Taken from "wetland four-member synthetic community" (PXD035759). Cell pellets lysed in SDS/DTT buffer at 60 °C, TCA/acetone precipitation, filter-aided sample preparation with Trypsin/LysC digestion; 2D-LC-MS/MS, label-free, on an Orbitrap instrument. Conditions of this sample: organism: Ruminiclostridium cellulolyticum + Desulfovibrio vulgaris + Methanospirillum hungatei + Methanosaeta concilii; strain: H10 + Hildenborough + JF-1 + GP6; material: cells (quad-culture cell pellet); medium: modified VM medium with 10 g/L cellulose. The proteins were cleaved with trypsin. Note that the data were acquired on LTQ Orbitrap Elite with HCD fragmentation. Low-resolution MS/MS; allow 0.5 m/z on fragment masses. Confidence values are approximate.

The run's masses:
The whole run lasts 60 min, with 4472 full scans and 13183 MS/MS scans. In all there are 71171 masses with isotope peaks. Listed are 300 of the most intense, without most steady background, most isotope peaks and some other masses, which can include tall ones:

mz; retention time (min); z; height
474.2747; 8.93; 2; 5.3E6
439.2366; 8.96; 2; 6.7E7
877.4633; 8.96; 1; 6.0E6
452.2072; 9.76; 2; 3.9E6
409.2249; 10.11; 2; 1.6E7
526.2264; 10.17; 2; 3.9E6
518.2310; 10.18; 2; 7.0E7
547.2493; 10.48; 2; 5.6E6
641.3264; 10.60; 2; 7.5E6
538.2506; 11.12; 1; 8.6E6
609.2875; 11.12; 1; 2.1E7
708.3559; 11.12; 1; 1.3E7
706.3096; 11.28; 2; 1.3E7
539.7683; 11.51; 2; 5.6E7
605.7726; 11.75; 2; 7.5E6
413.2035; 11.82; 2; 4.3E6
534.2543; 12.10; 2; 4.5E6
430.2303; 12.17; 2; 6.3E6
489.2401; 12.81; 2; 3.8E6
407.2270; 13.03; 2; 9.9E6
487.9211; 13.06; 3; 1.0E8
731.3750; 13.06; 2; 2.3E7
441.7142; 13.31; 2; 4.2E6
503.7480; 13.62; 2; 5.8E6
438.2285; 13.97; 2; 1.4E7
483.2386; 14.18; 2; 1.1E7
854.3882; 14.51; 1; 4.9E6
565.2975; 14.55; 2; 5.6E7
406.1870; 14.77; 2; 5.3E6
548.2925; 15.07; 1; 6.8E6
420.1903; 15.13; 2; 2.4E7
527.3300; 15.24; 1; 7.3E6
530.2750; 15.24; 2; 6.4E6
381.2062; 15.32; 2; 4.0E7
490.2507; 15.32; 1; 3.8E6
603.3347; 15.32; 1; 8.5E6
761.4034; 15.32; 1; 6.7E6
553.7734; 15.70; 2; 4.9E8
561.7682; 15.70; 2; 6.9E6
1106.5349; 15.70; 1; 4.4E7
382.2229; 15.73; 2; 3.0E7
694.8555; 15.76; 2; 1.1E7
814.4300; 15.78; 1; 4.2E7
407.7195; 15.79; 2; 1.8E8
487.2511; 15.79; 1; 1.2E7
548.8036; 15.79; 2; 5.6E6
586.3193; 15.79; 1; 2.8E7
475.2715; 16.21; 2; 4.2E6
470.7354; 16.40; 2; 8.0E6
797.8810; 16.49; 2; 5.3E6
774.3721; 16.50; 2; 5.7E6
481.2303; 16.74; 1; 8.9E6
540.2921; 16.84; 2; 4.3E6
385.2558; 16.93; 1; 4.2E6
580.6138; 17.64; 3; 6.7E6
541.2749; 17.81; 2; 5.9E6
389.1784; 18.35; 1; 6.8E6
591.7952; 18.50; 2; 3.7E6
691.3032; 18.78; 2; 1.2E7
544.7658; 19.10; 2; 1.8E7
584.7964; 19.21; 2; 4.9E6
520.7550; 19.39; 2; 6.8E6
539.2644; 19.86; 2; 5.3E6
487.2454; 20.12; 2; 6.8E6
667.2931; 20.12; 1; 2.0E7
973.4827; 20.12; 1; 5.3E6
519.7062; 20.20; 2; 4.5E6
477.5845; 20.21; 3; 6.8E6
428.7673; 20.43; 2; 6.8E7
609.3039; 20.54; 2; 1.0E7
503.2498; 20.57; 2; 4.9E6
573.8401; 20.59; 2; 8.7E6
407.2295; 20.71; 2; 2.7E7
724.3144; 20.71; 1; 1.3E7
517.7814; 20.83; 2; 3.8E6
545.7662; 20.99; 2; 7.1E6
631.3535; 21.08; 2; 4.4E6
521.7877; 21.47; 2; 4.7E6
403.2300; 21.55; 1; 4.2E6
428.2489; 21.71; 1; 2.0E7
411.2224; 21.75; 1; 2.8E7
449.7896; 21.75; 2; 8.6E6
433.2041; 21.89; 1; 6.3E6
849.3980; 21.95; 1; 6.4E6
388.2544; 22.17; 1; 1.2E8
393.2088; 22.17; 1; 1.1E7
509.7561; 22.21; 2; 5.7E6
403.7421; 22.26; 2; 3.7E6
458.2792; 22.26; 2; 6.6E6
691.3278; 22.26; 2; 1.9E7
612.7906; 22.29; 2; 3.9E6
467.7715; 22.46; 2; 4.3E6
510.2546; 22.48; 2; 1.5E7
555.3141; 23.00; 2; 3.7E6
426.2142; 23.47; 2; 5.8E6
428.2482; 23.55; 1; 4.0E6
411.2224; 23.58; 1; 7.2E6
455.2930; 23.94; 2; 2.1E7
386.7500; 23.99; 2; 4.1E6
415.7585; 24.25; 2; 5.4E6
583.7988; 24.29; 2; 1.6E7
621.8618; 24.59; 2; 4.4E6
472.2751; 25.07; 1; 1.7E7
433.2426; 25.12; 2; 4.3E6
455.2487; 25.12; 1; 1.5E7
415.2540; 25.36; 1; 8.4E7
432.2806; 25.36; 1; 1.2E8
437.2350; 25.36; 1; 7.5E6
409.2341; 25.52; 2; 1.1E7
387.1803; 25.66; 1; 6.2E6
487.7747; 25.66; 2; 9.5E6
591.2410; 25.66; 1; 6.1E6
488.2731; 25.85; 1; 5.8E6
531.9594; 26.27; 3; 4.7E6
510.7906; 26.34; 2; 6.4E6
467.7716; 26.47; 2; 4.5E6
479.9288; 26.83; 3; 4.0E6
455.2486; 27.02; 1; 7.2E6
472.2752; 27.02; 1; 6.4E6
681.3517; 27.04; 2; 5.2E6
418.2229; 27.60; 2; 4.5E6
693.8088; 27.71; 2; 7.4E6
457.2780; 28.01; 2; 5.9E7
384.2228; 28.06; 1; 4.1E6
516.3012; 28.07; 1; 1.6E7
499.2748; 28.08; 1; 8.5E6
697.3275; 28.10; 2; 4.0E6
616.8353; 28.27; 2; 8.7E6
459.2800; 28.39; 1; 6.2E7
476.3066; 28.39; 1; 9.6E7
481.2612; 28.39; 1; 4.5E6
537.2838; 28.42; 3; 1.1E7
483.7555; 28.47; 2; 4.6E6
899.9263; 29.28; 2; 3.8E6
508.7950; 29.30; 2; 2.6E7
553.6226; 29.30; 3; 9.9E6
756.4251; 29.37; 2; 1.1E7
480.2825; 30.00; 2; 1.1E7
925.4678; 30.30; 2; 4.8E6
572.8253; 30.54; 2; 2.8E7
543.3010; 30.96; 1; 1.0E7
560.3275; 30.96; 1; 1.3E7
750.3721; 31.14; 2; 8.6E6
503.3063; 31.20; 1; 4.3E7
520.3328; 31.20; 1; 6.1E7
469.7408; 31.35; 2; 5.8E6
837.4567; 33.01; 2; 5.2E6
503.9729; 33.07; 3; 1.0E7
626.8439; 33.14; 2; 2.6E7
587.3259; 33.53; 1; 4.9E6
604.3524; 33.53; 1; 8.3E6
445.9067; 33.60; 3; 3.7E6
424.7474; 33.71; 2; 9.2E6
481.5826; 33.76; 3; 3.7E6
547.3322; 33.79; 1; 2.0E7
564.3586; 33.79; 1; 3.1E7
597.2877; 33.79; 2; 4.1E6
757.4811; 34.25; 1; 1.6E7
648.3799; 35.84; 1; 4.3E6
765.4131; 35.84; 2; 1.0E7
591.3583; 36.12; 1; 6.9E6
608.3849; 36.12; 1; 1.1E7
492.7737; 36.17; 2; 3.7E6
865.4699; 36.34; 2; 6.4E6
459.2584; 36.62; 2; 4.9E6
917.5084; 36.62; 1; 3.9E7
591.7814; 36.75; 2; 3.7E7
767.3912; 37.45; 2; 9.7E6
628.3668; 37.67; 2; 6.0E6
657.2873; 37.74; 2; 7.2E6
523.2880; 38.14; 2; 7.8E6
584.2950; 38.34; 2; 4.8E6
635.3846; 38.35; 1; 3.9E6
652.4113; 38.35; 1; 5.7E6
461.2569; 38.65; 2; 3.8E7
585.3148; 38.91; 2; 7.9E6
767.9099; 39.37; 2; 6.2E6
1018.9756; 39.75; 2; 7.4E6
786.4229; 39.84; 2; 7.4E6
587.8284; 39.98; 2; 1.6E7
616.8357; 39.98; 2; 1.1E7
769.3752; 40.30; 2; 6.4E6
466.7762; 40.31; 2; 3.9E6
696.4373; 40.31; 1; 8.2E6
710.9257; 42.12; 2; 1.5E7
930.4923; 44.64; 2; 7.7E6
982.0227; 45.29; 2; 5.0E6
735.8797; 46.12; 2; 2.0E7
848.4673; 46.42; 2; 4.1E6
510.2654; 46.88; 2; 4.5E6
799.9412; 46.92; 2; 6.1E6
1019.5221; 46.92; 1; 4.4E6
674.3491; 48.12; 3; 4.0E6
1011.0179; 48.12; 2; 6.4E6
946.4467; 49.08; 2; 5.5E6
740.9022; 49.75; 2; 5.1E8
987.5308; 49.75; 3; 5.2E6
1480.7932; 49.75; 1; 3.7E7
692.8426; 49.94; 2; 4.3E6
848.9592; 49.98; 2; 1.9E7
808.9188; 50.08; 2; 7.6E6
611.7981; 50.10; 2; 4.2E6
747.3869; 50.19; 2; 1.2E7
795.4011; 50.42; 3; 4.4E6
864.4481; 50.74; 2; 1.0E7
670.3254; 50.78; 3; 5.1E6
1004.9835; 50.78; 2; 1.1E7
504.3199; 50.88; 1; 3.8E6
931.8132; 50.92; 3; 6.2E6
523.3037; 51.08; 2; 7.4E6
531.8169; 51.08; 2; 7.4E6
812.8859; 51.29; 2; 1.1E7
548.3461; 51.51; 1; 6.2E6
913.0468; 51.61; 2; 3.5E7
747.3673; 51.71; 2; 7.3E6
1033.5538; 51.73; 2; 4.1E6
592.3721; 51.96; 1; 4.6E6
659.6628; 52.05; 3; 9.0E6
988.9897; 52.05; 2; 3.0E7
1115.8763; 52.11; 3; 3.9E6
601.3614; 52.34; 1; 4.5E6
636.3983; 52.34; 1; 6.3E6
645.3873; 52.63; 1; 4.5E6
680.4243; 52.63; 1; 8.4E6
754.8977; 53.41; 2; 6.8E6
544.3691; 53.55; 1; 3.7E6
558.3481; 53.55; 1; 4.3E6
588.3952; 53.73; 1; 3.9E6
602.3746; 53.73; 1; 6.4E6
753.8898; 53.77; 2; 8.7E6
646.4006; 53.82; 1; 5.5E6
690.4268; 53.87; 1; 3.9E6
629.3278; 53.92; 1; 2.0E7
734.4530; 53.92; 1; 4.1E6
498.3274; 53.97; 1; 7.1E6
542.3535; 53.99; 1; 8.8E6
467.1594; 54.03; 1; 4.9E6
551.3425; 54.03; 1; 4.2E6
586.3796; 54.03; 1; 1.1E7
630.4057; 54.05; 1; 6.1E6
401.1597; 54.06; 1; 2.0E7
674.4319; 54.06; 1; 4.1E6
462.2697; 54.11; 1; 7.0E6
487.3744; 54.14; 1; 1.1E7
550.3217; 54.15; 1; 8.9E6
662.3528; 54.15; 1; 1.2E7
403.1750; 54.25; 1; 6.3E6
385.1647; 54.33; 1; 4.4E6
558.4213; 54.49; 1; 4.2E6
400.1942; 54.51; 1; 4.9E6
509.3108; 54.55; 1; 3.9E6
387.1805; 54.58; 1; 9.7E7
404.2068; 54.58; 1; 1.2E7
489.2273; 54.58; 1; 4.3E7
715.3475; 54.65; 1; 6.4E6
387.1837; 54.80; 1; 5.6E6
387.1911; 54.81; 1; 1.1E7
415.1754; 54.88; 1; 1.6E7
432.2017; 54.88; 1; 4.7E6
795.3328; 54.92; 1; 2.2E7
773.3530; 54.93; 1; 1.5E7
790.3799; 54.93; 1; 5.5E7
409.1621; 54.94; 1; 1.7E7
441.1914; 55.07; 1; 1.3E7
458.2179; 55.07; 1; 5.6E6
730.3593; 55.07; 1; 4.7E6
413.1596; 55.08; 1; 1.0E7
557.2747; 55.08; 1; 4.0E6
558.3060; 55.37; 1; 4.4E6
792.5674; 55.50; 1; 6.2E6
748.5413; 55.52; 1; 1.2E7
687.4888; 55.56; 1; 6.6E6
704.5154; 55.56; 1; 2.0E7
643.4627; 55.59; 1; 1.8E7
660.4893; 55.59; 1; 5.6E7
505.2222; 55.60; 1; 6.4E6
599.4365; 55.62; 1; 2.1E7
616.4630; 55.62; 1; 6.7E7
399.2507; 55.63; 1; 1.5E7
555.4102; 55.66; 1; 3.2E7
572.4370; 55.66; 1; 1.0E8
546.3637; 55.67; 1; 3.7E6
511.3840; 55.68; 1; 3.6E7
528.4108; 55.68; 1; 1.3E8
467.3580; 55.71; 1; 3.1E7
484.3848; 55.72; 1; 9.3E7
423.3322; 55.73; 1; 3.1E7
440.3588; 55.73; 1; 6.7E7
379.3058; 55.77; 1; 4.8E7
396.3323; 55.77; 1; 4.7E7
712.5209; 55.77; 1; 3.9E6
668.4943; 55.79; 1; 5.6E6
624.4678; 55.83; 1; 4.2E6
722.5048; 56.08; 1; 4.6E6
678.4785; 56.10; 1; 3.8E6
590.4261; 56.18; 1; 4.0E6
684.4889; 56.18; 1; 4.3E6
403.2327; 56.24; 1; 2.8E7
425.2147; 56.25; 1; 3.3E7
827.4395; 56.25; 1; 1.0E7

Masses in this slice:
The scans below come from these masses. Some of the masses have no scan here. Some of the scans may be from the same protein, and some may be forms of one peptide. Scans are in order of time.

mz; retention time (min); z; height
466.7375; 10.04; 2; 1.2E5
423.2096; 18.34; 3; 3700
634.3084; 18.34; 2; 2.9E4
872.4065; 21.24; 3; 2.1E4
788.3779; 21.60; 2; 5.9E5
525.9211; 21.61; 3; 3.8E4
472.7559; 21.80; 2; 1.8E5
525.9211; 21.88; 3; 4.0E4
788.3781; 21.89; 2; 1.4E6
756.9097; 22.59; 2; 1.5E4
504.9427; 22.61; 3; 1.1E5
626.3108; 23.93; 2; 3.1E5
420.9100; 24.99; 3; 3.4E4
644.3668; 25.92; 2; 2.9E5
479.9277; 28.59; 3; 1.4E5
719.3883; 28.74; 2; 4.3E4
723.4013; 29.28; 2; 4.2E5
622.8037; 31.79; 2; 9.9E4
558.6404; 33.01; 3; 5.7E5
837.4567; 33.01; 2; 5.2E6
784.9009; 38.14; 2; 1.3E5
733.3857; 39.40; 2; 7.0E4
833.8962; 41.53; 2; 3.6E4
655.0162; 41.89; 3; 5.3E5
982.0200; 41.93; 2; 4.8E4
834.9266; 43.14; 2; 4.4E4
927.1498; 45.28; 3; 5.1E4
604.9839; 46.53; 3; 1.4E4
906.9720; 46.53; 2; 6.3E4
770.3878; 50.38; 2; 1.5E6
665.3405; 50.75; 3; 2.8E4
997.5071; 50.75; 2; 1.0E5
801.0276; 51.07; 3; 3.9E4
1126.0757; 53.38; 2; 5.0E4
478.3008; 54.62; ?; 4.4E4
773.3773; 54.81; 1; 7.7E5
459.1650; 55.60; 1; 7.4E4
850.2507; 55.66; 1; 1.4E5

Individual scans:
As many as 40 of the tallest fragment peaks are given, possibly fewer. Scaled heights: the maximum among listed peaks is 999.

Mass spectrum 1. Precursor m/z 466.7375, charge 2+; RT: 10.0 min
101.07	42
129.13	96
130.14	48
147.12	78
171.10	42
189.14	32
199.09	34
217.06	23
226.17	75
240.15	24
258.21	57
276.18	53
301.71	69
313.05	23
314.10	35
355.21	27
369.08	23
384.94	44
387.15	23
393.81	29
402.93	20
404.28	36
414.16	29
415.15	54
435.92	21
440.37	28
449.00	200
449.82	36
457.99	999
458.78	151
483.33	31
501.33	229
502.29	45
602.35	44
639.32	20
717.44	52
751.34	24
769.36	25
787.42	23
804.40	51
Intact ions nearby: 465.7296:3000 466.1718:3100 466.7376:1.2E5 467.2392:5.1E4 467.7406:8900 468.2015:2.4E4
Best candidate: QSDTPKEK (confident, 99%)
Annotated peaks:
parent-H2O++ 457.99
y4 501.33
y1-H2O 129.13
y1 147.12
y5++ 301.71
y2-H2O 258.21
b4-NH3 415.15
y2 276.18
y6 717.44
y7 804.40
y4 isotope 502.29
y5 602.35
a1 101.07
y3 404.28
b3-NH3 314.10
b2-NH3 199.09
y4-H2O 483.33
b4-H2O 414.16
b7-NH3 769.36
y3-NH3 387.15
b3-H2O 313.05
y7-NH3 787.42
b6-H2O 639.32

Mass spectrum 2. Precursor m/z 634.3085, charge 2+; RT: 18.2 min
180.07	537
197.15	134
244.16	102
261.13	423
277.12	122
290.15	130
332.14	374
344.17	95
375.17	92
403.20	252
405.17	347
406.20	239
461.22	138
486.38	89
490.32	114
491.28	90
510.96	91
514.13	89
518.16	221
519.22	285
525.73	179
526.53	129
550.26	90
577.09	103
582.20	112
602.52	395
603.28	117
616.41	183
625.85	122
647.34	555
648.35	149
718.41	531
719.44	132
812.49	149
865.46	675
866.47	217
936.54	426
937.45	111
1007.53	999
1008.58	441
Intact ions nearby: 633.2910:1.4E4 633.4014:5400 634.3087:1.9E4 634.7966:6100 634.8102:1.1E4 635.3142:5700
Best candidate: LM(ox)AAFAGESQAR (confident, 99%)
Annotated peaks:
y10 1007.53
y8 865.46
y6 647.34
y7 718.41
y10 isotope 1008.58
y9 936.54
b2 261.13
b3 332.14
b4 403.20
y8 isotope 866.47
y6 isotope 648.35
y4 461.22
y7 isotope 719.44
y9 isotope 937.45
b2-NH3 244.16
a4 375.17
b5 550.26

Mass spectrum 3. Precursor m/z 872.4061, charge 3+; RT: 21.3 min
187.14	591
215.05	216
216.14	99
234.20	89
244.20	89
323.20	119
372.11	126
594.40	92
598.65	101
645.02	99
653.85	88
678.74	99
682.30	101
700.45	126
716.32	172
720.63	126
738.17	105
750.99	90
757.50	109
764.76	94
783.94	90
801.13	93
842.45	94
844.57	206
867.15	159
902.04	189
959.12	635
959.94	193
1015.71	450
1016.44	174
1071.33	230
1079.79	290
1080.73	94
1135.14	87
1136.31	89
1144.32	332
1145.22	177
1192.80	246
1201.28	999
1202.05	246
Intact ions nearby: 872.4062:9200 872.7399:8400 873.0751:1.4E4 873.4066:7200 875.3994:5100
Best candidate: TINEQLNDSAVNEKTNSGYSSESK (confident, 99%)
Annotated peaks:
y22++ 1201.28
a2 187.14
y19++ or b9 1015.71
y21++ 1144.32
y20++ 1079.79
y8 or y16++ 844.57
y17++ 902.04
y13++ 716.32
y6 700.45
y7 757.50
y15++ 801.13
y11++ 594.40
y2 234.20
y21-H2O++ 1135.14

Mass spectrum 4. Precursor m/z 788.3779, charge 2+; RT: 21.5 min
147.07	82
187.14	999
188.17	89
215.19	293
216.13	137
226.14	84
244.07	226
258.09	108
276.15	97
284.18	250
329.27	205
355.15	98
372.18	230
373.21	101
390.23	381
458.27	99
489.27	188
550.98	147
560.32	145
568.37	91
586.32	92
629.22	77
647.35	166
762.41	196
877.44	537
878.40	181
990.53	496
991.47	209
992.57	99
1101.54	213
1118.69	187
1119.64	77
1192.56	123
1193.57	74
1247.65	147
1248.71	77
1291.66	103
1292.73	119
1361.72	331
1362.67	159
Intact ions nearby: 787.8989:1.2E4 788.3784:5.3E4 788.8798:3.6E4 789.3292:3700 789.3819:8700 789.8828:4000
Best candidate: TINEQLN(deam)DSAVNEK (confident, 99%)
Annotated peaks:
a2 187.14
y8 877.44
y9 990.53
y3 390.23
y12 1361.72
b2 215.19
y3-H2O 372.18
y10-NH3 1101.54
y9 isotope 991.47
b3 329.27
y7 762.41
y4 489.27
y10 1118.69
y8 isotope 878.40
y6 647.35
y12 isotope 1362.67
y11 1247.65
y10-H2O++ 550.98
y5 560.32
b4 458.27
y2 276.15
b5 586.32
b5-H2O 568.37
y1 147.07
y11 isotope 1248.71
y6-H2O 629.22
y10 isotope 1119.64

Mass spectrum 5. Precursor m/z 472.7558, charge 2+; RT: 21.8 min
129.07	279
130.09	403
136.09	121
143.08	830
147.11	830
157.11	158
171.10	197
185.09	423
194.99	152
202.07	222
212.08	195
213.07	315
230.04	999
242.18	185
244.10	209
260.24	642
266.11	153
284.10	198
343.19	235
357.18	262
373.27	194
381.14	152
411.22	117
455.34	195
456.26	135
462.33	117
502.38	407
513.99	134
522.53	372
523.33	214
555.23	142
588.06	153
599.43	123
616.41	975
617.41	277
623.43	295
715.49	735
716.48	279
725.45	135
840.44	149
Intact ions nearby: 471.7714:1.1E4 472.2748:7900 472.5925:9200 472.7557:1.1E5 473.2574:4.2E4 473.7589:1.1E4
Best candidate: DNVNEILK (confident, 99%)
Annotated peaks:
b2 230.04
y5 616.41
y1 147.11
y6 715.49
y2 260.24
y4 502.38
y1-NH3 130.09
b2-NH3 213.07
y6 isotope 716.48
y1-H2O 129.07
y5 isotope 617.41
a2 202.07
b2-H2O 212.08
y3 373.27
y2-H2O 242.18
b5-NH3 555.23
y5-NH3 599.43

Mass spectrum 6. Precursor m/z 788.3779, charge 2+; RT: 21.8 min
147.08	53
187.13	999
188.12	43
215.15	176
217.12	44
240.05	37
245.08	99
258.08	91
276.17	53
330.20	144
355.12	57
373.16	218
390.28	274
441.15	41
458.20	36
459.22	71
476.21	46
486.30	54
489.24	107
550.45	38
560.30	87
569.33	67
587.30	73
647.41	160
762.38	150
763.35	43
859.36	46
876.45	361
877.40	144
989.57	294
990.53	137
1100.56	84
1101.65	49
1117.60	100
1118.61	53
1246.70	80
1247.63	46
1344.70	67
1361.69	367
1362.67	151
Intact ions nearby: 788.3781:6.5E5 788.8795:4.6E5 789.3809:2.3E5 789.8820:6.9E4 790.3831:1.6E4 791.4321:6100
The same precursor as scan 4 and at about the same time. A modification may sit on another residue here, which would move the fragments between the two sites. The peaks in common include scan 4's y1, y2, y3, y4, y5, y6, y7 and y12.
Best candidate: TIN(deam)EQLNDSAVNEK (confident, 98%)
Annotated peaks:
a2 187.13
y12 1361.69
y8 876.45
y9 989.57
y3 390.28
y3-NH3 373.16
b2 215.15
y6 647.41
y12 isotope 1362.67
y7 762.38
b3 330.20
y8 isotope 877.40
y9 isotope 990.53
y4 489.24
y10 1117.60
y5 560.30
y10-NH3 1100.56
y11 1246.70
b5 587.30
b4 459.22
b5-H2O 569.33
y12-NH3 1344.70
y9-H2O++ 486.30
y2 276.17
y10 isotope 1118.61
y1 147.08
y10-NH3 isotope 1101.65
y11 isotope 1247.63
y8-NH3 859.36
y7 isotope 763.35
b4-H2O 441.15
y10-H2O++ 550.45

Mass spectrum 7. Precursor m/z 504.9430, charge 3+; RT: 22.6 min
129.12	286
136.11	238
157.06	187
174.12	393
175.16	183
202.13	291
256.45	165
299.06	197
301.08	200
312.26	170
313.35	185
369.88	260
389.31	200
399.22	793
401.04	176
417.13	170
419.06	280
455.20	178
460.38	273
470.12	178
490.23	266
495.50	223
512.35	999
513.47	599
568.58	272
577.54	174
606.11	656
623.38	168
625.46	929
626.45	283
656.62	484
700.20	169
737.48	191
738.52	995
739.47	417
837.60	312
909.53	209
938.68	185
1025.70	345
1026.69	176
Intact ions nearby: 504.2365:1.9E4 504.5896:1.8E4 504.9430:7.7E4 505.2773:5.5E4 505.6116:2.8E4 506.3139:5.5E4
Best candidate: NSTGQSTVLLISHR (confident, 99%)
Annotated peaks:
y4 512.35
y6 738.52
y5 625.46
y3 399.22
y11++ 606.11
y12++ 656.62
y6 isotope 739.47
a2 174.12
y9 1025.70
y7 837.60
b2 202.13
y5 isotope 626.45
y10-H2O++ 568.58
y6++ 369.88
y1-H2O or y2++ 157.06
y8 938.68
y5++ 313.35
y1 175.16
y8++ 470.12
y9 isotope 1026.69
y10++ 577.54
y2 312.26
y13++ 700.20

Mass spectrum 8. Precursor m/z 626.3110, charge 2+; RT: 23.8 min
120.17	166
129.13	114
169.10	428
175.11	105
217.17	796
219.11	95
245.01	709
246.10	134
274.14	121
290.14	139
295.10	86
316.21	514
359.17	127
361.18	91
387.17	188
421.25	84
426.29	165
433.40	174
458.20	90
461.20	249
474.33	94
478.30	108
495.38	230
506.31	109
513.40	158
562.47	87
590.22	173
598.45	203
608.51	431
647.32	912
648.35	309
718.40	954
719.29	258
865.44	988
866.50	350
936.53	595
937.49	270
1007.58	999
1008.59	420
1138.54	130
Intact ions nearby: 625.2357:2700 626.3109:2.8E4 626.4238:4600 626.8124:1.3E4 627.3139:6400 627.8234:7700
Against scan 2, the neutral mass is about 15.99 Da lighter. Shared peaks include scan 2's y4, y6, y7, y8, y9 and y10. Moved by the same mass: scan 2's b2 to 245.01, b3 to 316.21, b4 to 387.17.
Best candidate: LMAAFAGESQAR (confident, 99%)
Annotated peaks:
y10 1007.58
y8 865.44
y7 718.40
y6 647.32
a2 217.17
b2 245.01
y9 936.53
b3 316.21
y10 isotope 1008.59
y8 isotope 866.50
y6 isotope 648.35
y9 isotope 937.49
y7 isotope 719.29
y4 461.20
y10-H2O++ 495.38
b4 387.17
y8++ 433.40
y5 590.22
F immonium 120.17
y11 1138.54
a4 359.17
a5 506.31
y1 175.11

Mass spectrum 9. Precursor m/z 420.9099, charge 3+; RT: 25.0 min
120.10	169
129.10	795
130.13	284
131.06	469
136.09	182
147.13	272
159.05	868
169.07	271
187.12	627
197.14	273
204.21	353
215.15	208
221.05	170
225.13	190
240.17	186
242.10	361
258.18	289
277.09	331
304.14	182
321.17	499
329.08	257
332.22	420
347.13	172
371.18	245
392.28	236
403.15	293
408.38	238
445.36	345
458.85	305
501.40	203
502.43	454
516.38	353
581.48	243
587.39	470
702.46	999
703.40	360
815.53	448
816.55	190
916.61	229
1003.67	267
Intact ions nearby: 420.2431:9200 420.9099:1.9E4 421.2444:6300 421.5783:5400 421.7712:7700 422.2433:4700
Best candidate: VSASTLDAALKGK (confident, 99%)
Annotated peaks:
y7 702.46
a2 159.05
y1-H2O 129.10
b2 187.12
y6 587.39
y10++ 502.43
y8 815.53
y3 332.22
y7 isotope 703.40
y5 516.38
y2 204.21
y4 445.36
y9++ 458.85
b3 258.18
y1 147.13
b2-H2O 169.07
y10 1003.67
y12++ 581.48
y8++ 408.38
y9 916.61
y8 isotope 816.55
b3-H2O 240.17

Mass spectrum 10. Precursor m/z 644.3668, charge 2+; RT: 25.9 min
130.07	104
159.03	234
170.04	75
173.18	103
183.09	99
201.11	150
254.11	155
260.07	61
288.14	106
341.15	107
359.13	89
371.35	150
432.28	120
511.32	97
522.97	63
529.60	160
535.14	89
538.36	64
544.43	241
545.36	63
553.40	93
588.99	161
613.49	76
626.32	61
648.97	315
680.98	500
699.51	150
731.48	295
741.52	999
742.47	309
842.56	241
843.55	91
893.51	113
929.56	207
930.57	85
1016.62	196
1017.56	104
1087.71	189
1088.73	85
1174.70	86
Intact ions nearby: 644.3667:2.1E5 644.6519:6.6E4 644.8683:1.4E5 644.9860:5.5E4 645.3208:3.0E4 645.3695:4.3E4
Best candidate: LSASSTPVIGTVR (confident, 99%)
Annotated peaks:
y7 741.52
y7 isotope 742.47
y11++ 544.43
y8 842.56
y9 929.56
y10 1016.62
y11 1087.71
b3-H2O 254.11
y7++ 371.35
b2 201.11
y4 432.28
b4-H2O 341.15
y10 isotope 1017.56
a2 173.18
b2-H2O 183.09
y8 isotope 843.55
b4 359.13
y12 1174.70
y9 isotope 930.57
y11 isotope 1088.73
y5 545.36
b7-H2O 626.32

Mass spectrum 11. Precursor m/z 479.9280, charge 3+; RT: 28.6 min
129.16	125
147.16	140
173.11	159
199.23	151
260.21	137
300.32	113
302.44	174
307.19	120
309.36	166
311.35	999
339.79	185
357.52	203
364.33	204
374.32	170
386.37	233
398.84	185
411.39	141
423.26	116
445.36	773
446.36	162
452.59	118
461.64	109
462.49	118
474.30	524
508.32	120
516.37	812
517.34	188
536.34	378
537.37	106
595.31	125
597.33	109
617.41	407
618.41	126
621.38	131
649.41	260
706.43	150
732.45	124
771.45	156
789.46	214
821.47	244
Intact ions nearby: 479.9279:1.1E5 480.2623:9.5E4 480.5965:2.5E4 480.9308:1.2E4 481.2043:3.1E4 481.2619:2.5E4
Best candidate: LLHDGIGDTAANLK (confident, 99%)
Annotated peaks:
y5 516.37
y4 445.36
parent-H2O+++ 474.30
y6 617.41
b5 536.34
b6 649.41
b8 821.47
y8-H2O++ 386.37
y8 789.46
b3 364.33
y5 isotope 517.34
y3 374.32
y6++ 309.36
y4 isotope 446.36
y8-H2O 771.45
a2 199.23
b7 706.43
b8++ 411.39
y1 147.16
y2 260.21
a6 621.38
y6 isotope 618.41
y1-H2O 129.16
y7 732.45
a5 508.32
b9++ 461.64
b5 isotope 537.37

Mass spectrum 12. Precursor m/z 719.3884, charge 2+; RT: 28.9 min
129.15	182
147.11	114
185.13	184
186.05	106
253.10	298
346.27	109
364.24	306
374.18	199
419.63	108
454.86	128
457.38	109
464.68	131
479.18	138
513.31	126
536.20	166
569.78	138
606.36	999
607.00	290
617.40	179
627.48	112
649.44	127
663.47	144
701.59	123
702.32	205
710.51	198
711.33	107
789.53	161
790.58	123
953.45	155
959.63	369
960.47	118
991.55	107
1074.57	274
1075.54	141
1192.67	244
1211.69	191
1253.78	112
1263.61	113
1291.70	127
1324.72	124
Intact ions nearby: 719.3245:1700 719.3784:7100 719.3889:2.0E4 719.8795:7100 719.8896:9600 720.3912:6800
The same neutral mass as scan 11, at another charge and at about the same time. Recurring here: scan 11's b3, b5, b6, y1, y3, y6 and y8.
Best candidate: LLHDGIGDTAANLK (confident, 99%)
Annotated peaks:
y12++ 606.36
y10 959.63
b3 364.24
y11 1074.57
y3 374.18
parent-H2O++ 710.51
y12 1211.69
y1-H2O 129.15
y6 617.40
b5 536.20
y8 789.53
y11 isotope 1075.54
b4 479.18
b13 1291.70
b6 649.44
y13 1324.72
y10 isotope 960.47
y1 147.11
b3-H2O 346.27

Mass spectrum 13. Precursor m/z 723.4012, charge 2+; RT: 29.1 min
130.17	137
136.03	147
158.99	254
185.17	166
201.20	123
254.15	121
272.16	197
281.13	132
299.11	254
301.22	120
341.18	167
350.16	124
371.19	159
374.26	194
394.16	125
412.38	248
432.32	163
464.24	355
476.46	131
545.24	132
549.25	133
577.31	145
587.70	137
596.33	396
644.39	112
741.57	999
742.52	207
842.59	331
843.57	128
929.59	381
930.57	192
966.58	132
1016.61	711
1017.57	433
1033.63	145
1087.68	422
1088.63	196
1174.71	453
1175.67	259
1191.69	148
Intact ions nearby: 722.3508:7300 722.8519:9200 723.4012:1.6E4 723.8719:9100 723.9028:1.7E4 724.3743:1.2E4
Relative to scan 10, the neutral mass is about 158.07 Da heavier. Recurring here: scan 10's y4, y7, y7++, y8, y9, y10, y11 and y12.
Best candidate: SALSASSTPVIGTVR (confident, 99%)
Annotated peaks:
y7 741.57
y10 1016.61
y12 1174.71
y10 isotope 1017.57
y11 1087.68
y9 929.59
y8 842.59
y12 isotope 1175.67
b2 158.99
b5-H2O 412.38
y7 isotope 742.52
b3 272.16
y11 isotope 1088.63
y9 isotope 930.57
b4-H2O 341.18
y4 432.32
y7++ 371.19
y8 isotope 843.57
b3-H2O 254.15
y6 or y13++ 644.39

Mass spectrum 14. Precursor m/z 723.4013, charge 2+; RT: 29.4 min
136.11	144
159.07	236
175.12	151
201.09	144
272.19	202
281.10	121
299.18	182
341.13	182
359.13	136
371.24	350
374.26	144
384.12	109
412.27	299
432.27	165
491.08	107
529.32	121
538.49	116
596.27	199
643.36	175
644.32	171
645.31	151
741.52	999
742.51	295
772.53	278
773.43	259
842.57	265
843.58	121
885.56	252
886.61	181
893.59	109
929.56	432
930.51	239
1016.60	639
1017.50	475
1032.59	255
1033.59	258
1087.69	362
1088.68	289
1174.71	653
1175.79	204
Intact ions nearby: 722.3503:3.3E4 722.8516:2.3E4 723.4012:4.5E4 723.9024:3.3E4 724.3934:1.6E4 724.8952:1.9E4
Same precursor as scan 13 and at about the same time. The peaks in common include that scan's y4, y7, y7++, y8, y9, y10, y11 and y12.
Best candidate: SALSASSTPVIGTVR (confident, 99%)
Annotated peaks:
y7 741.52
y12 1174.71
y10 1016.60
y10 isotope 1017.50
y9 929.56
y11 1087.69
y7++ 371.24
b5-H2O 412.27
y7 isotope 742.51
y11 isotope 1088.68
y8 842.57
y9 isotope 930.51
b2 159.07
y12 isotope 1175.79
b3 272.19
b4-H2O 341.13
y4 432.27
y1 175.12
b4 359.13
y8 isotope 843.58

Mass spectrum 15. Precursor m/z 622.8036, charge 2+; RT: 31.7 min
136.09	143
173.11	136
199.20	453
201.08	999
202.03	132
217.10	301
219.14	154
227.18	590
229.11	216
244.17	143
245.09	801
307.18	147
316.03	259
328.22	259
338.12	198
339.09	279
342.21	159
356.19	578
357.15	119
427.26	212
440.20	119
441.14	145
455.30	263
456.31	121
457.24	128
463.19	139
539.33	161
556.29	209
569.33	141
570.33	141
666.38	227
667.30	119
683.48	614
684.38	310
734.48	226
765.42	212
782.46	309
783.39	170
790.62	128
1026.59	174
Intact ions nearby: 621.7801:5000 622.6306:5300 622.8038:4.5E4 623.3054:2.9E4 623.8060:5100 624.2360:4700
Best candidate: IIEVNNVEDEA (confident, 99%)
Annotated peaks:
y2-H2O 201.08
b6 683.48
b2 227.18
b3 356.19
a2 199.20
b6 isotope 684.38
b7 782.46
b4 455.30
y3-H2O 316.03
a3 328.22
b6-NH3 666.38
a4 427.26
b7-NH3 765.42
b9 1026.59
b7 isotope 783.39
y2 219.14
b5 569.33
y4 463.19
b3 isotope 357.15
b6-NH3 isotope 667.30

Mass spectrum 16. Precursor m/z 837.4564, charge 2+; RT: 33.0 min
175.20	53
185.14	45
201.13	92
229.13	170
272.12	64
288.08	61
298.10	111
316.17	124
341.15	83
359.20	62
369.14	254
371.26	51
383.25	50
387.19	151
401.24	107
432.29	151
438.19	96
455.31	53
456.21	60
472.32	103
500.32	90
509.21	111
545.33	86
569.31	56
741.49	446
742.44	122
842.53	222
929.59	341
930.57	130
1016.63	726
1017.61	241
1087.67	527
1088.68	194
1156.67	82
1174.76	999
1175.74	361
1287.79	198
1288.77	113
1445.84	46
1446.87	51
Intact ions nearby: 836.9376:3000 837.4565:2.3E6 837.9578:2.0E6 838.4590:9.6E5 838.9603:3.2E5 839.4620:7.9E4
Against scan 14, the neutral mass is about 228.11 Da heavier. Recurring here: that scan's y1, y4, y7, y8, y9, y10, y11 and y12. Moved by the same mass: that scan's b2 to 387.19 (b4 here), b3 to 500.32 (b5 here).
Best candidate: VESALSASSTPVIGTVR (confident, 99%)
Annotated peaks:
y12 1174.76
y10 1016.63
y11 1087.67
y7 741.49
y12 isotope 1175.74
y9 929.59
b4-H2O 369.14
y10 isotope 1017.61
y8 842.53
y13 1287.79
y11 isotope 1088.68
b2 229.13
b4 387.19
y4 432.29
y9 isotope 930.57
b3 316.17
y7 isotope 742.44
y13 isotope 1288.77
b3-H2O 298.10
y10++ 509.21
a5 472.32
a2 201.13
b5 500.32
y5 545.33
y12-H2O 1156.67
a4 359.20
a3 288.08
y9-H2O++ 456.21
b6-H2O 569.31
y1 175.20
y15 isotope 1446.87
y15 1445.84

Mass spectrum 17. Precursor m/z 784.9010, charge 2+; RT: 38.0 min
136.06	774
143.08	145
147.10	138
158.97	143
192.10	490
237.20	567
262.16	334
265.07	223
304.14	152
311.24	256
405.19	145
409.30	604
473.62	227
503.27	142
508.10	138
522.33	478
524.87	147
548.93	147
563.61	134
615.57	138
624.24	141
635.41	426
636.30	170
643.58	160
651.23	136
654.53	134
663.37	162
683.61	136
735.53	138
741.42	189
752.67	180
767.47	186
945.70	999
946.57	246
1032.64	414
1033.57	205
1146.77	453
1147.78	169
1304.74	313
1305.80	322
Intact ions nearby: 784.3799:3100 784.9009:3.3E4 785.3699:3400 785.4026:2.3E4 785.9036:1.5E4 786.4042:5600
Best candidate: YTGTNSPNVLLFDK (confident, 99%)
Annotated peaks:
y8 945.70
y3 409.30
a2 237.20
y4 522.33
y10 1146.77
y5 635.41
y9 1032.64
y2 262.16
y12 isotope 1305.80
y12 1304.74
y8 isotope 946.57
y8++ 473.62
b2 265.07
y9 isotope 1033.57
y5 isotope 636.30
y10 isotope 1147.78
b3-H2O 304.14
b4-H2O 405.19
b6 624.24
y11-H2O++ 615.57
y1 147.10

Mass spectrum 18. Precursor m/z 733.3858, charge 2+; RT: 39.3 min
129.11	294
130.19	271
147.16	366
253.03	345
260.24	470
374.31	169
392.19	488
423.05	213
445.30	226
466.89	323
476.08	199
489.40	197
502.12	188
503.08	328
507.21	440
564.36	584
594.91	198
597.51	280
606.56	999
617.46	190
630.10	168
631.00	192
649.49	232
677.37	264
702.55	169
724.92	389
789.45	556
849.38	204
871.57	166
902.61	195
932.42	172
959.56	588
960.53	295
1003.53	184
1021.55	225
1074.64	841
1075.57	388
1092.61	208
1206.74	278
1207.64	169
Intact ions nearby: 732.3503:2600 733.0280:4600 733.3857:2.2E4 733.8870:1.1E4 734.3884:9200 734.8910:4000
Compared with scan 12, this peptide measures about 27.99 Da heavier. Shared peaks include scan 12's y1, y3, y6, y8, y10, y11 and y12++. Shifted by that mass: scan 12's b3 to 392.19, b4 to 507.21, b5 to 564.36, b6 to 677.37.
Best candidate: (fo)-LLHDGIGDTAANLK (probable, 85%)
Annotated peaks:
y12++ 606.56
y11 1074.64
y10 959.56
b5 564.36
y8 789.45
b3 392.19
y2 260.24
b4 507.21
y11 isotope 1075.57
y1 147.16
y10 isotope 960.53
y1-H2O 129.11
y12-H2O++ 597.51
b12 1206.74
b6 677.37
a6 649.49
y4 445.30
b10 1021.55
b11 1092.61
b8 849.38
b4-H2O 489.40
y9 902.61
y6 617.46
b10-H2O 1003.53
b9-H2O 932.42
y3 374.31
b12 isotope 1207.64

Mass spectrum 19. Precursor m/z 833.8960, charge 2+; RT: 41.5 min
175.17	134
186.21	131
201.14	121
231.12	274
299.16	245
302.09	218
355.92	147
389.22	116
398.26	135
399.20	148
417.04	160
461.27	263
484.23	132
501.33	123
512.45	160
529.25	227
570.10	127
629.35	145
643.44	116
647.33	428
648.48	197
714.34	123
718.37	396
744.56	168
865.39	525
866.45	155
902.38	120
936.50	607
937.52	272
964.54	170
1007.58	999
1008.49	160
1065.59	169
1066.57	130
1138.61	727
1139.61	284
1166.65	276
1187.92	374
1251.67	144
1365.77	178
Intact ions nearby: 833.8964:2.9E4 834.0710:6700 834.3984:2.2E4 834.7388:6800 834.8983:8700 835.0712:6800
Compared with scan 8, the neutral mass is about 415.17 Da heavier. The peaks in common include scan 8's y1, y4, y6, y7, y8, y9, y10 and y11.
Best candidate: TEANLMAAFAGESQAR (confident, 99%)
Annotated peaks:
y10 1007.58
y11 1138.61
y9 936.50
y8 865.39
y6 647.33
y7 718.37
y11 isotope 1139.61
b2 231.12
y9 isotope 937.52
y4 461.27
b5 529.25
b3 302.09
y6 isotope 648.48
y13 1365.77
y10 isotope 1008.49
y8 isotope 866.45
b4-NH3 399.20
y6-H2O 629.35
y12 1251.67
b4-H2O 398.26
y1 175.17
y11++ 570.10
b7-NH3 714.34
a5 501.33
b6-NH3 643.44

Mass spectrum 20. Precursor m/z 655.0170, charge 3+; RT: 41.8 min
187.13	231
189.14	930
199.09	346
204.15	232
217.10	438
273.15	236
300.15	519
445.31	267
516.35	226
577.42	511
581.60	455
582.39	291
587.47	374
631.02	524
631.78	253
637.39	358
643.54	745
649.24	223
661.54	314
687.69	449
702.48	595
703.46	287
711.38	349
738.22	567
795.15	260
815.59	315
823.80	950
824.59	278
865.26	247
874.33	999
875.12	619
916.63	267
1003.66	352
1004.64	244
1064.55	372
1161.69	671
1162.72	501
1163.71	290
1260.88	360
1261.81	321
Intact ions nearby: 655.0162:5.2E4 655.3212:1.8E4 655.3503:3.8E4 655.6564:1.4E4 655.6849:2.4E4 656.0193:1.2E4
Relative to scan 9, the neutral mass is about 702.32 Da heavier. Shared peaks include scan 9's y4, y5, y6, y7, y8, y9, y10 and y12++.
Best candidate: DTTGNTLVSASTLDAALKGK (confident, 99%)
Annotated peaks:
y18++ 874.33
y17++ 823.80
a2 189.14
y12 1161.69
y7 702.48
y15++ 738.22
y13++ 631.02
b3-H2O 300.15
y12 isotope 1162.72
y12++ 581.60
y14++ 687.69
b2 217.10
y6 587.47
y13 1260.88
y10 1003.66
y13 isotope 1261.81
y8 815.59
y4 445.31
y9 916.63
y16++ 795.15
y18-H2O++ 865.26
y10 isotope 1004.64
y2 204.15
y2-NH3 187.13
y5 516.35
parent-H2O+++ 649.24

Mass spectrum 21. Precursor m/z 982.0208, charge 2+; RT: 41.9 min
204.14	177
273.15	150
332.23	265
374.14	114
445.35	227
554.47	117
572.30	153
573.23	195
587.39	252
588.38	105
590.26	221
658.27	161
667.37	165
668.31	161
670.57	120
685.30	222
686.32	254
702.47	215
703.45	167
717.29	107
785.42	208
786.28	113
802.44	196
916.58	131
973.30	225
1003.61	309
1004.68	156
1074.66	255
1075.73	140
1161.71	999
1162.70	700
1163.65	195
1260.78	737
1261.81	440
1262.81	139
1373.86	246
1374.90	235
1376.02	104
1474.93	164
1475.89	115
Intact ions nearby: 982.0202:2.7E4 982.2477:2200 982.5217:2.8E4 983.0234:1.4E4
Same neutral mass as scan 20, in a different charge state and at about the same time. The peaks in common include scan 20's y2, y4, y6, y7, y9, y10, y12 and y13.
Best candidate: DTTGNTLVSASTLDAALKGK (confident, 99%)
Annotated peaks:
y12 1161.71
y13 1260.78
y12 isotope 1162.70
y13 isotope 1261.81
y10 1003.61
y3 332.23
y11 1074.66
b7-NH3 686.32
y6 587.39
y14 1373.86
y14 isotope 1374.90
y4 445.35
parent-H2O++ 973.30
b7-H2O 685.30
b6 590.26
y7 702.47
b8-NH3 785.42
b8 802.44
b6-NH3 573.23
y2 204.14
y15 1474.93
y10 isotope 1004.68
b6-H2O 572.30
y11 isotope 1075.73
y9 916.58
y15 isotope 1475.89
b8-NH3 isotope 786.28
y6 isotope 588.38

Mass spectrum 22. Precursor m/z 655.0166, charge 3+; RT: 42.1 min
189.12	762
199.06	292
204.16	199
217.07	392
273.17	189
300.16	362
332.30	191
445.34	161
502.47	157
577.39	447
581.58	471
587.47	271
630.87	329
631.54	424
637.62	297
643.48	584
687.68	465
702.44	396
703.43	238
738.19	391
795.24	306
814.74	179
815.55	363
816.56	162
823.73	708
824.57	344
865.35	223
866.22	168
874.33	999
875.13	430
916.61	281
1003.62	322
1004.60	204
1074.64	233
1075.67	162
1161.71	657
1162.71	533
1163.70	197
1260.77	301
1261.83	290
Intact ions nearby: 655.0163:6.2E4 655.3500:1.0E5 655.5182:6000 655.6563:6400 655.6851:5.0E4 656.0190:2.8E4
The same neutral mass as scan 21, in a different charge state and at about the same time. The peaks in common include that scan's y4, y6, y7, y9, y10, y11, y12 and y13.
Best candidate: DTTGNTLVSASTLDAALKGK (confident, 99%)
Annotated peaks:
y18++ 874.33
a2 189.12
y17++ 823.73
y12 1161.71
y12 isotope 1162.71
y12++ 581.58
y14++ 687.68
b13++ 631.54
y7 702.44
b2 217.07
y15++ 738.19
y8 815.55
b3-H2O 300.16
y13++ 630.87
y10 1003.62
y16++ 795.24
y13 1260.77
b2-H2O 199.06
y13 isotope 1261.83
y9 916.61
y6 587.47
y11 1074.64
y10 isotope 1004.60
y2 204.16
y3 332.30
y17-H2O++ 814.74
y11 isotope 1075.67
y4 445.34
y10++ 502.47

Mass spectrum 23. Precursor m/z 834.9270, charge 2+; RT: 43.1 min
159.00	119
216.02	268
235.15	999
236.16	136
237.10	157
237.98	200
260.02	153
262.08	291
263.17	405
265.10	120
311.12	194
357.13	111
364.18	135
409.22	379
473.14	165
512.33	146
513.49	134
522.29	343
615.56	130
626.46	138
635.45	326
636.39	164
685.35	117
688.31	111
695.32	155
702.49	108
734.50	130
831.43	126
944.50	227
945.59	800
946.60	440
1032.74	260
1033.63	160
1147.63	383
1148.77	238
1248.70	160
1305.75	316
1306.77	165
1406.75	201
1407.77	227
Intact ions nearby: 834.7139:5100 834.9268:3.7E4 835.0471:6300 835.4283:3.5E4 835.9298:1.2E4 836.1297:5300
Against scan 17, this peptide measures about 100.05 Da heavier. The peaks in common include scan 17's y2, y3, y5, y8 and y9.
Best candidate: VYTGTN(deam)SPNVLLFDK (possible, 50%) / VYTGTNSPN(deam)VLLFDK (possible, 45%)
The site of the modification is ambiguous.
Annotated peaks under the best match:
a2 235.15
y8 945.59
y8 isotope 946.60
b2 263.17
y10 1147.63
y3 409.22
y4 or b5 522.29
y5 635.45
y12 1305.75
y2 262.08
y9 1032.74
y10 isotope 1148.77
b13 1407.77
y13 1406.75
y12 isotope 1306.77
y5 isotope 636.39
y9 isotope 1033.63
y11 1248.70
b3 364.18
y6 734.50
y7-NH3 831.43

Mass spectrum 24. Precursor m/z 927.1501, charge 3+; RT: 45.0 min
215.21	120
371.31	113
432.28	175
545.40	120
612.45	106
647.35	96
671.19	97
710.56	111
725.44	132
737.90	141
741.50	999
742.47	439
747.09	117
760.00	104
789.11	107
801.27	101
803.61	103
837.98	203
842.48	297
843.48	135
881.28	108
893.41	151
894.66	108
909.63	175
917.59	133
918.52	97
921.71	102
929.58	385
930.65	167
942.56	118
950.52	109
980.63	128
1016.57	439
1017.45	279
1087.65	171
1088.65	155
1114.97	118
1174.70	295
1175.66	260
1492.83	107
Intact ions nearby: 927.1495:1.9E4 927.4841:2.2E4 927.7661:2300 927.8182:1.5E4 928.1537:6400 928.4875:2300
Against scan 16, this peptide measures about 1105.53 Da heavier. Recurring here: that scan's y4, y5, y7, y8, y9, y10, y11 and y12. Moved by the same mass: scan 16's b4 to 1492.83 (b14 here).
Best candidate: VDSSYISEPKVESALSASSTPVIGTVR (probable, 90%)
Annotated peaks:
y7 741.50
y7 isotope 742.47
y10 1016.57
y9 929.58
y8 842.48
y12 1174.70
y10 isotope 1017.45
y12 isotope 1175.66
y4 432.28
y11 1087.65
y9 isotope 930.65
y8 isotope 843.48
b2 215.21
y5 545.40
y22++ 1114.97
b14++ 747.09
y7++ or b4-H2O 371.31
a9 or y19++ 950.52
b8 881.28
b14 1492.83
b15++ 803.61
b6-H2O 647.35

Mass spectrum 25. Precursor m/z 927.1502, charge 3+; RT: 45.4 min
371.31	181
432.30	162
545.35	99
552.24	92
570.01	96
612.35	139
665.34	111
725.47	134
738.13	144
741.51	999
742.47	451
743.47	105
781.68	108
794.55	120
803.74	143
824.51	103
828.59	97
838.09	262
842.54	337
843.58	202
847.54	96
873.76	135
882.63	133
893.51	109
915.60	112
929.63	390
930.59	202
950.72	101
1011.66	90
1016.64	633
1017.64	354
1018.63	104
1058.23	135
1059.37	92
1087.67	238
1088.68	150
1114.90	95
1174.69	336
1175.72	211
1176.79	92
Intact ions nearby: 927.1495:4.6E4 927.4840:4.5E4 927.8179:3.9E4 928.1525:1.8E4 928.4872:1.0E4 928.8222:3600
The same precursor as scan 24 and at about the same time. Recurring here: that scan's y5, y7, y8, y9, y10, y11, y12 and y22++.
Best candidate: VDSSYISEPKVESALSASSTPVIGTVR (probable, 90%)
Annotated peaks:
y7 741.51
y10 1016.64
y7 isotope 742.47
y9 929.63
y10 isotope 1017.64
y8 842.54
y12 1174.69
y11 1087.67
y12 isotope 1175.72
y8 isotope 843.58
y9 isotope 930.59
y7++ or b4-H2O 371.31
y4 432.30
y11 isotope 1088.68
b15++ 803.74
y21++ 1058.23
b17++ 882.63
b15-H2O++ 794.55
b6 665.34
y8-H2O 824.51
y5 545.35
y17-H2O++ 828.59
y22++ 1114.90
b5 552.24

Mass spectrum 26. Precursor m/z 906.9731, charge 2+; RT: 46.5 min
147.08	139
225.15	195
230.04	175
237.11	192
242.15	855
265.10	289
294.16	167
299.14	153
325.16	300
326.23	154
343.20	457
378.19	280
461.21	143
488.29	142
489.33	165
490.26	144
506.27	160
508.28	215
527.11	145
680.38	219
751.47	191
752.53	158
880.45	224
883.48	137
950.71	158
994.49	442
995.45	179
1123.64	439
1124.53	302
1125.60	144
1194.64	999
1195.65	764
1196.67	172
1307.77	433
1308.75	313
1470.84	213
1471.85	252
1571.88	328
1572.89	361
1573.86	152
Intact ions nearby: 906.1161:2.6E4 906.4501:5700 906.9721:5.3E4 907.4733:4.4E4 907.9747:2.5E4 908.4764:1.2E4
Best candidate: LQTYLAENEATATLFK (confident, 99%)
Annotated peaks:
y11 1194.64
b2 242.15
y11 isotope 1195.65
b3 343.20
y9 994.49
y10 1123.64
y12 1307.77
y14 isotope 1572.89
y14 1571.88
y12 isotope 1308.75
y10 isotope 1124.53
b3-H2O 325.16
y8 880.45
y6 680.38
y4 508.28
y13 1470.84
b2-NH3 225.15
y7 751.47
y9 isotope 995.45
y2 294.16
b4-NH3 489.33
b4 506.27
b4-H2O 488.29
y1 147.08

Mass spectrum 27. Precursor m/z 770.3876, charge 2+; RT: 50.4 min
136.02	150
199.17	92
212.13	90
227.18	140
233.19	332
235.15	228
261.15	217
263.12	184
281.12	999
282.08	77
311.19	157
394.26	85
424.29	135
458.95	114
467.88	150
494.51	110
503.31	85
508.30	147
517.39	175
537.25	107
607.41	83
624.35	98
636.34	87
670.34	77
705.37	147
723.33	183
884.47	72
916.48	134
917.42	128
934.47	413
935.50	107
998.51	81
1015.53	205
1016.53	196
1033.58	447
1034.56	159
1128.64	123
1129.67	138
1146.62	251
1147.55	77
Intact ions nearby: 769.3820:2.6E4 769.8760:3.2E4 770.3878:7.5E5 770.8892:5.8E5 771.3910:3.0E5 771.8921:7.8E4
Best candidate: VYTGTNSPNVLLFD (confident, 99%)
Annotated peaks:
y2 281.12
b10 1033.58
b9 934.47
b11 1146.62
a2 235.15
b10-H2O 1015.53
b2 263.12
b7 723.33
b10 isotope 1034.56
Y immonium 136.02
b7-H2O 705.37
b9-H2O 916.48
b11-H2O 1128.64
b9 isotope 935.50
b6 636.34
y3 394.26
b11 isotope 1147.55

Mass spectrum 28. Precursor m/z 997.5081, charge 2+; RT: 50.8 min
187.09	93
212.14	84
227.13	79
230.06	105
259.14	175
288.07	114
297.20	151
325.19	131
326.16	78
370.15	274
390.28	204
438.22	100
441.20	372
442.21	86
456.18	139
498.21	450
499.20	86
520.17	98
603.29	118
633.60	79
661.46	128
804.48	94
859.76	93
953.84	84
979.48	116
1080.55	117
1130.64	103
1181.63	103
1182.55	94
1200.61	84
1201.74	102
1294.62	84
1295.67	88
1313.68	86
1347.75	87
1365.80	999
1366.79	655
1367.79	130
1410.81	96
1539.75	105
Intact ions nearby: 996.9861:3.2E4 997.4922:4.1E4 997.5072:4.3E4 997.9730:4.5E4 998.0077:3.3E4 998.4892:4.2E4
Best candidate: AASLLEDLTTNYVNVNEK (probable, 90%)
Annotated peaks:
y3 390.28
y2-NH3 259.14
b5 456.18
b4-H2O 325.19
y5 603.29
y9 1080.55
y8 979.48
b3 230.06
y10 1181.63
b5-H2O 438.22
y10 isotope 1182.55
b3-H2O 212.14
y11 1294.62

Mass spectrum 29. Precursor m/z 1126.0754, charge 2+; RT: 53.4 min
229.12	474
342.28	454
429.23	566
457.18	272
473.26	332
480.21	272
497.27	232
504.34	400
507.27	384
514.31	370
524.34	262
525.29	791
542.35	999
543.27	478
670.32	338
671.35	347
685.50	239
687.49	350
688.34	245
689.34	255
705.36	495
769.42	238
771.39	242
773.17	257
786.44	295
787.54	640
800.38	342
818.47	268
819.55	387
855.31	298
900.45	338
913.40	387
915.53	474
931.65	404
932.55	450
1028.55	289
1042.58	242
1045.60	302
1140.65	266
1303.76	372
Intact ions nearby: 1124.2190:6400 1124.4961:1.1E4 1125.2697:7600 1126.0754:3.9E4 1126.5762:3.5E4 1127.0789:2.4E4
Best candidate: SLNNIYVQIIDDTTGNTLVSA (probable, 90%)
Annotated peaks:
b5 542.35
b5-NH3 525.29
b4 429.23
b6 705.36
b5 isotope 543.27
b8-NH3 915.53
b8 932.55
a5 514.31
b9 1045.60
b7-H2O 786.44
b9-NH3 1028.55
b10-H2O 1140.65
b5-H2O 524.34

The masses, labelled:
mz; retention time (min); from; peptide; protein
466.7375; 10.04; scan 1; QSDTPKEK; Uncharacterized protein (B8I8H9)
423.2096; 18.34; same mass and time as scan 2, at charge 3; LM(ox)AAFAGESQAR; Rubrerythrin (B8I374)
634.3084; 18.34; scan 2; LM(ox)AAFAGESQAR; Rubrerythrin (B8I374)
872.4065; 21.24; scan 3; TINEQLNDSAVNEKTNSGYSSESK; Uncharacterized protein (B8I8H9)
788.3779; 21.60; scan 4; TINEQLN(deam)DSAVNEK; Uncharacterized protein (B8I8H9)
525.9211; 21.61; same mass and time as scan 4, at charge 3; TINEQLN(deam)DSAVNEK; Uncharacterized protein (B8I8H9)
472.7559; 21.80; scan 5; DNVNEILK; Uncharacterized protein (B8I8H9)
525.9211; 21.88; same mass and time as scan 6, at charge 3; TIN(deam)EQLNDSAVNEK; Uncharacterized protein (B8I8H9)
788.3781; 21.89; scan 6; TIN(deam)EQLNDSAVNEK; Uncharacterized protein (B8I8H9)
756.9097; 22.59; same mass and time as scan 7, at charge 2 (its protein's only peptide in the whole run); NSTGQSTVLLISHR; ABC transporter related (B8I2X7) (rests on one peptide)
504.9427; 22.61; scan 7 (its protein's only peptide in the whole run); NSTGQSTVLLISHR; ABC transporter related (B8I2X7) (rests on one peptide)
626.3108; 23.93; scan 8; LMAAFAGESQAR; Rubrerythrin (B8I374)
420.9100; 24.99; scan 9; VSASTLDAALKGK; rplR
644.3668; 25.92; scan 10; LSASSTPVIGTVR; Uncharacterized protein (B8I8H9)
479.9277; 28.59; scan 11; LLHDGIGDTAANLK; Rubrerythrin (B8I374)
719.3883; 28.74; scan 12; LLHDGIGDTAANLK; Rubrerythrin (B8I374)
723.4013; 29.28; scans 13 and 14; SALSASSTPVIGTVR; Uncharacterized protein (B8I8H9)
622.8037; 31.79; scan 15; IIEVNNVEDEA; Phosphate transport regulator (B8I430)
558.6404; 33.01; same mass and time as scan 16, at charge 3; VESALSASSTPVIGTVR; Uncharacterized protein (B8I8H9)
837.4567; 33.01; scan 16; VESALSASSTPVIGTVR; Uncharacterized protein (B8I8H9)
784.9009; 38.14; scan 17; YTGTNSPNVLLFDK; Uncharacterized protein (B8I8H9)
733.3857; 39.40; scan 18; (fo)-LLHDGIGDTAANLK; Rubrerythrin (B8I374)
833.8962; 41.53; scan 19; TEANLMAAFAGESQAR; Rubrerythrin (B8I374)
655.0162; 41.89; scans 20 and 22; DTTGNTLVSASTLDAALKGK; rplR
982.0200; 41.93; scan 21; DTTGNTLVSASTLDAALKGK; rplR
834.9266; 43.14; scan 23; VYTGTN(deam)SPNVLLFDK (site uncertain); Uncharacterized protein (B8I8H9)
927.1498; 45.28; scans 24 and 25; VDSSYISEPKVESALSASSTPVIGTVR; Uncharacterized protein (B8I8H9)
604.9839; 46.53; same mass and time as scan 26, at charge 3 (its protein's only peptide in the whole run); LQTYLAENEATATLFK; Acyl transferase (B8I8J2) (rests on one peptide)
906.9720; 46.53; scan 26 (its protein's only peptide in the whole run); LQTYLAENEATATLFK; Acyl transferase (B8I8J2) (rests on one peptide)
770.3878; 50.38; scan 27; VYTGTNSPNVLLFD; Uncharacterized protein (B8I8H9)
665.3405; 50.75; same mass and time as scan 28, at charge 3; AASLLEDLTTNYVNVNEK; Phosphate transport regulator (B8I430)
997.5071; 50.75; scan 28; AASLLEDLTTNYVNVNEK; Phosphate transport regulator (B8I430)
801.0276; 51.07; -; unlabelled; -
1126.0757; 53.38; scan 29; SLNNIYVQIIDDTTGNTLVSA; rplR
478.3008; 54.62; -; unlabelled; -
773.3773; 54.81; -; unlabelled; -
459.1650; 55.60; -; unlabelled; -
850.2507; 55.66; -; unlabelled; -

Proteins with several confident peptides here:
- Scans 1, 3, 4, 5, 6, 10, 13, 14, 16, 17, 23, 24, 25 and 27: 11 peptides of Uncharacterized protein (Ccel_0835, B8I8H9). These scans cover residues 44-51, 62-69, 83-106, 114-140 and 172-186 of its 257 residues.
- Scans 2, 8, 11, 12, 18 and 19: 3 peptides of Rubrerythrin (Ccel_1869, B8I374). These scans cover residues 9-24 and 63-76 of its 179 residues.
- Scans 9, 20, 21, 22 and 29: 3 peptides of Large ribosomal subunit protein uL18 (rplR, B8I7Z5). These scans cover residues 36-66 of its 122 residues.
- Scans 15 and 28: 2 peptides of Phosphate transport regulator (Ccel_2118, B8I430). These scans cover residues 25-42 and 144-154 of its 207 residues.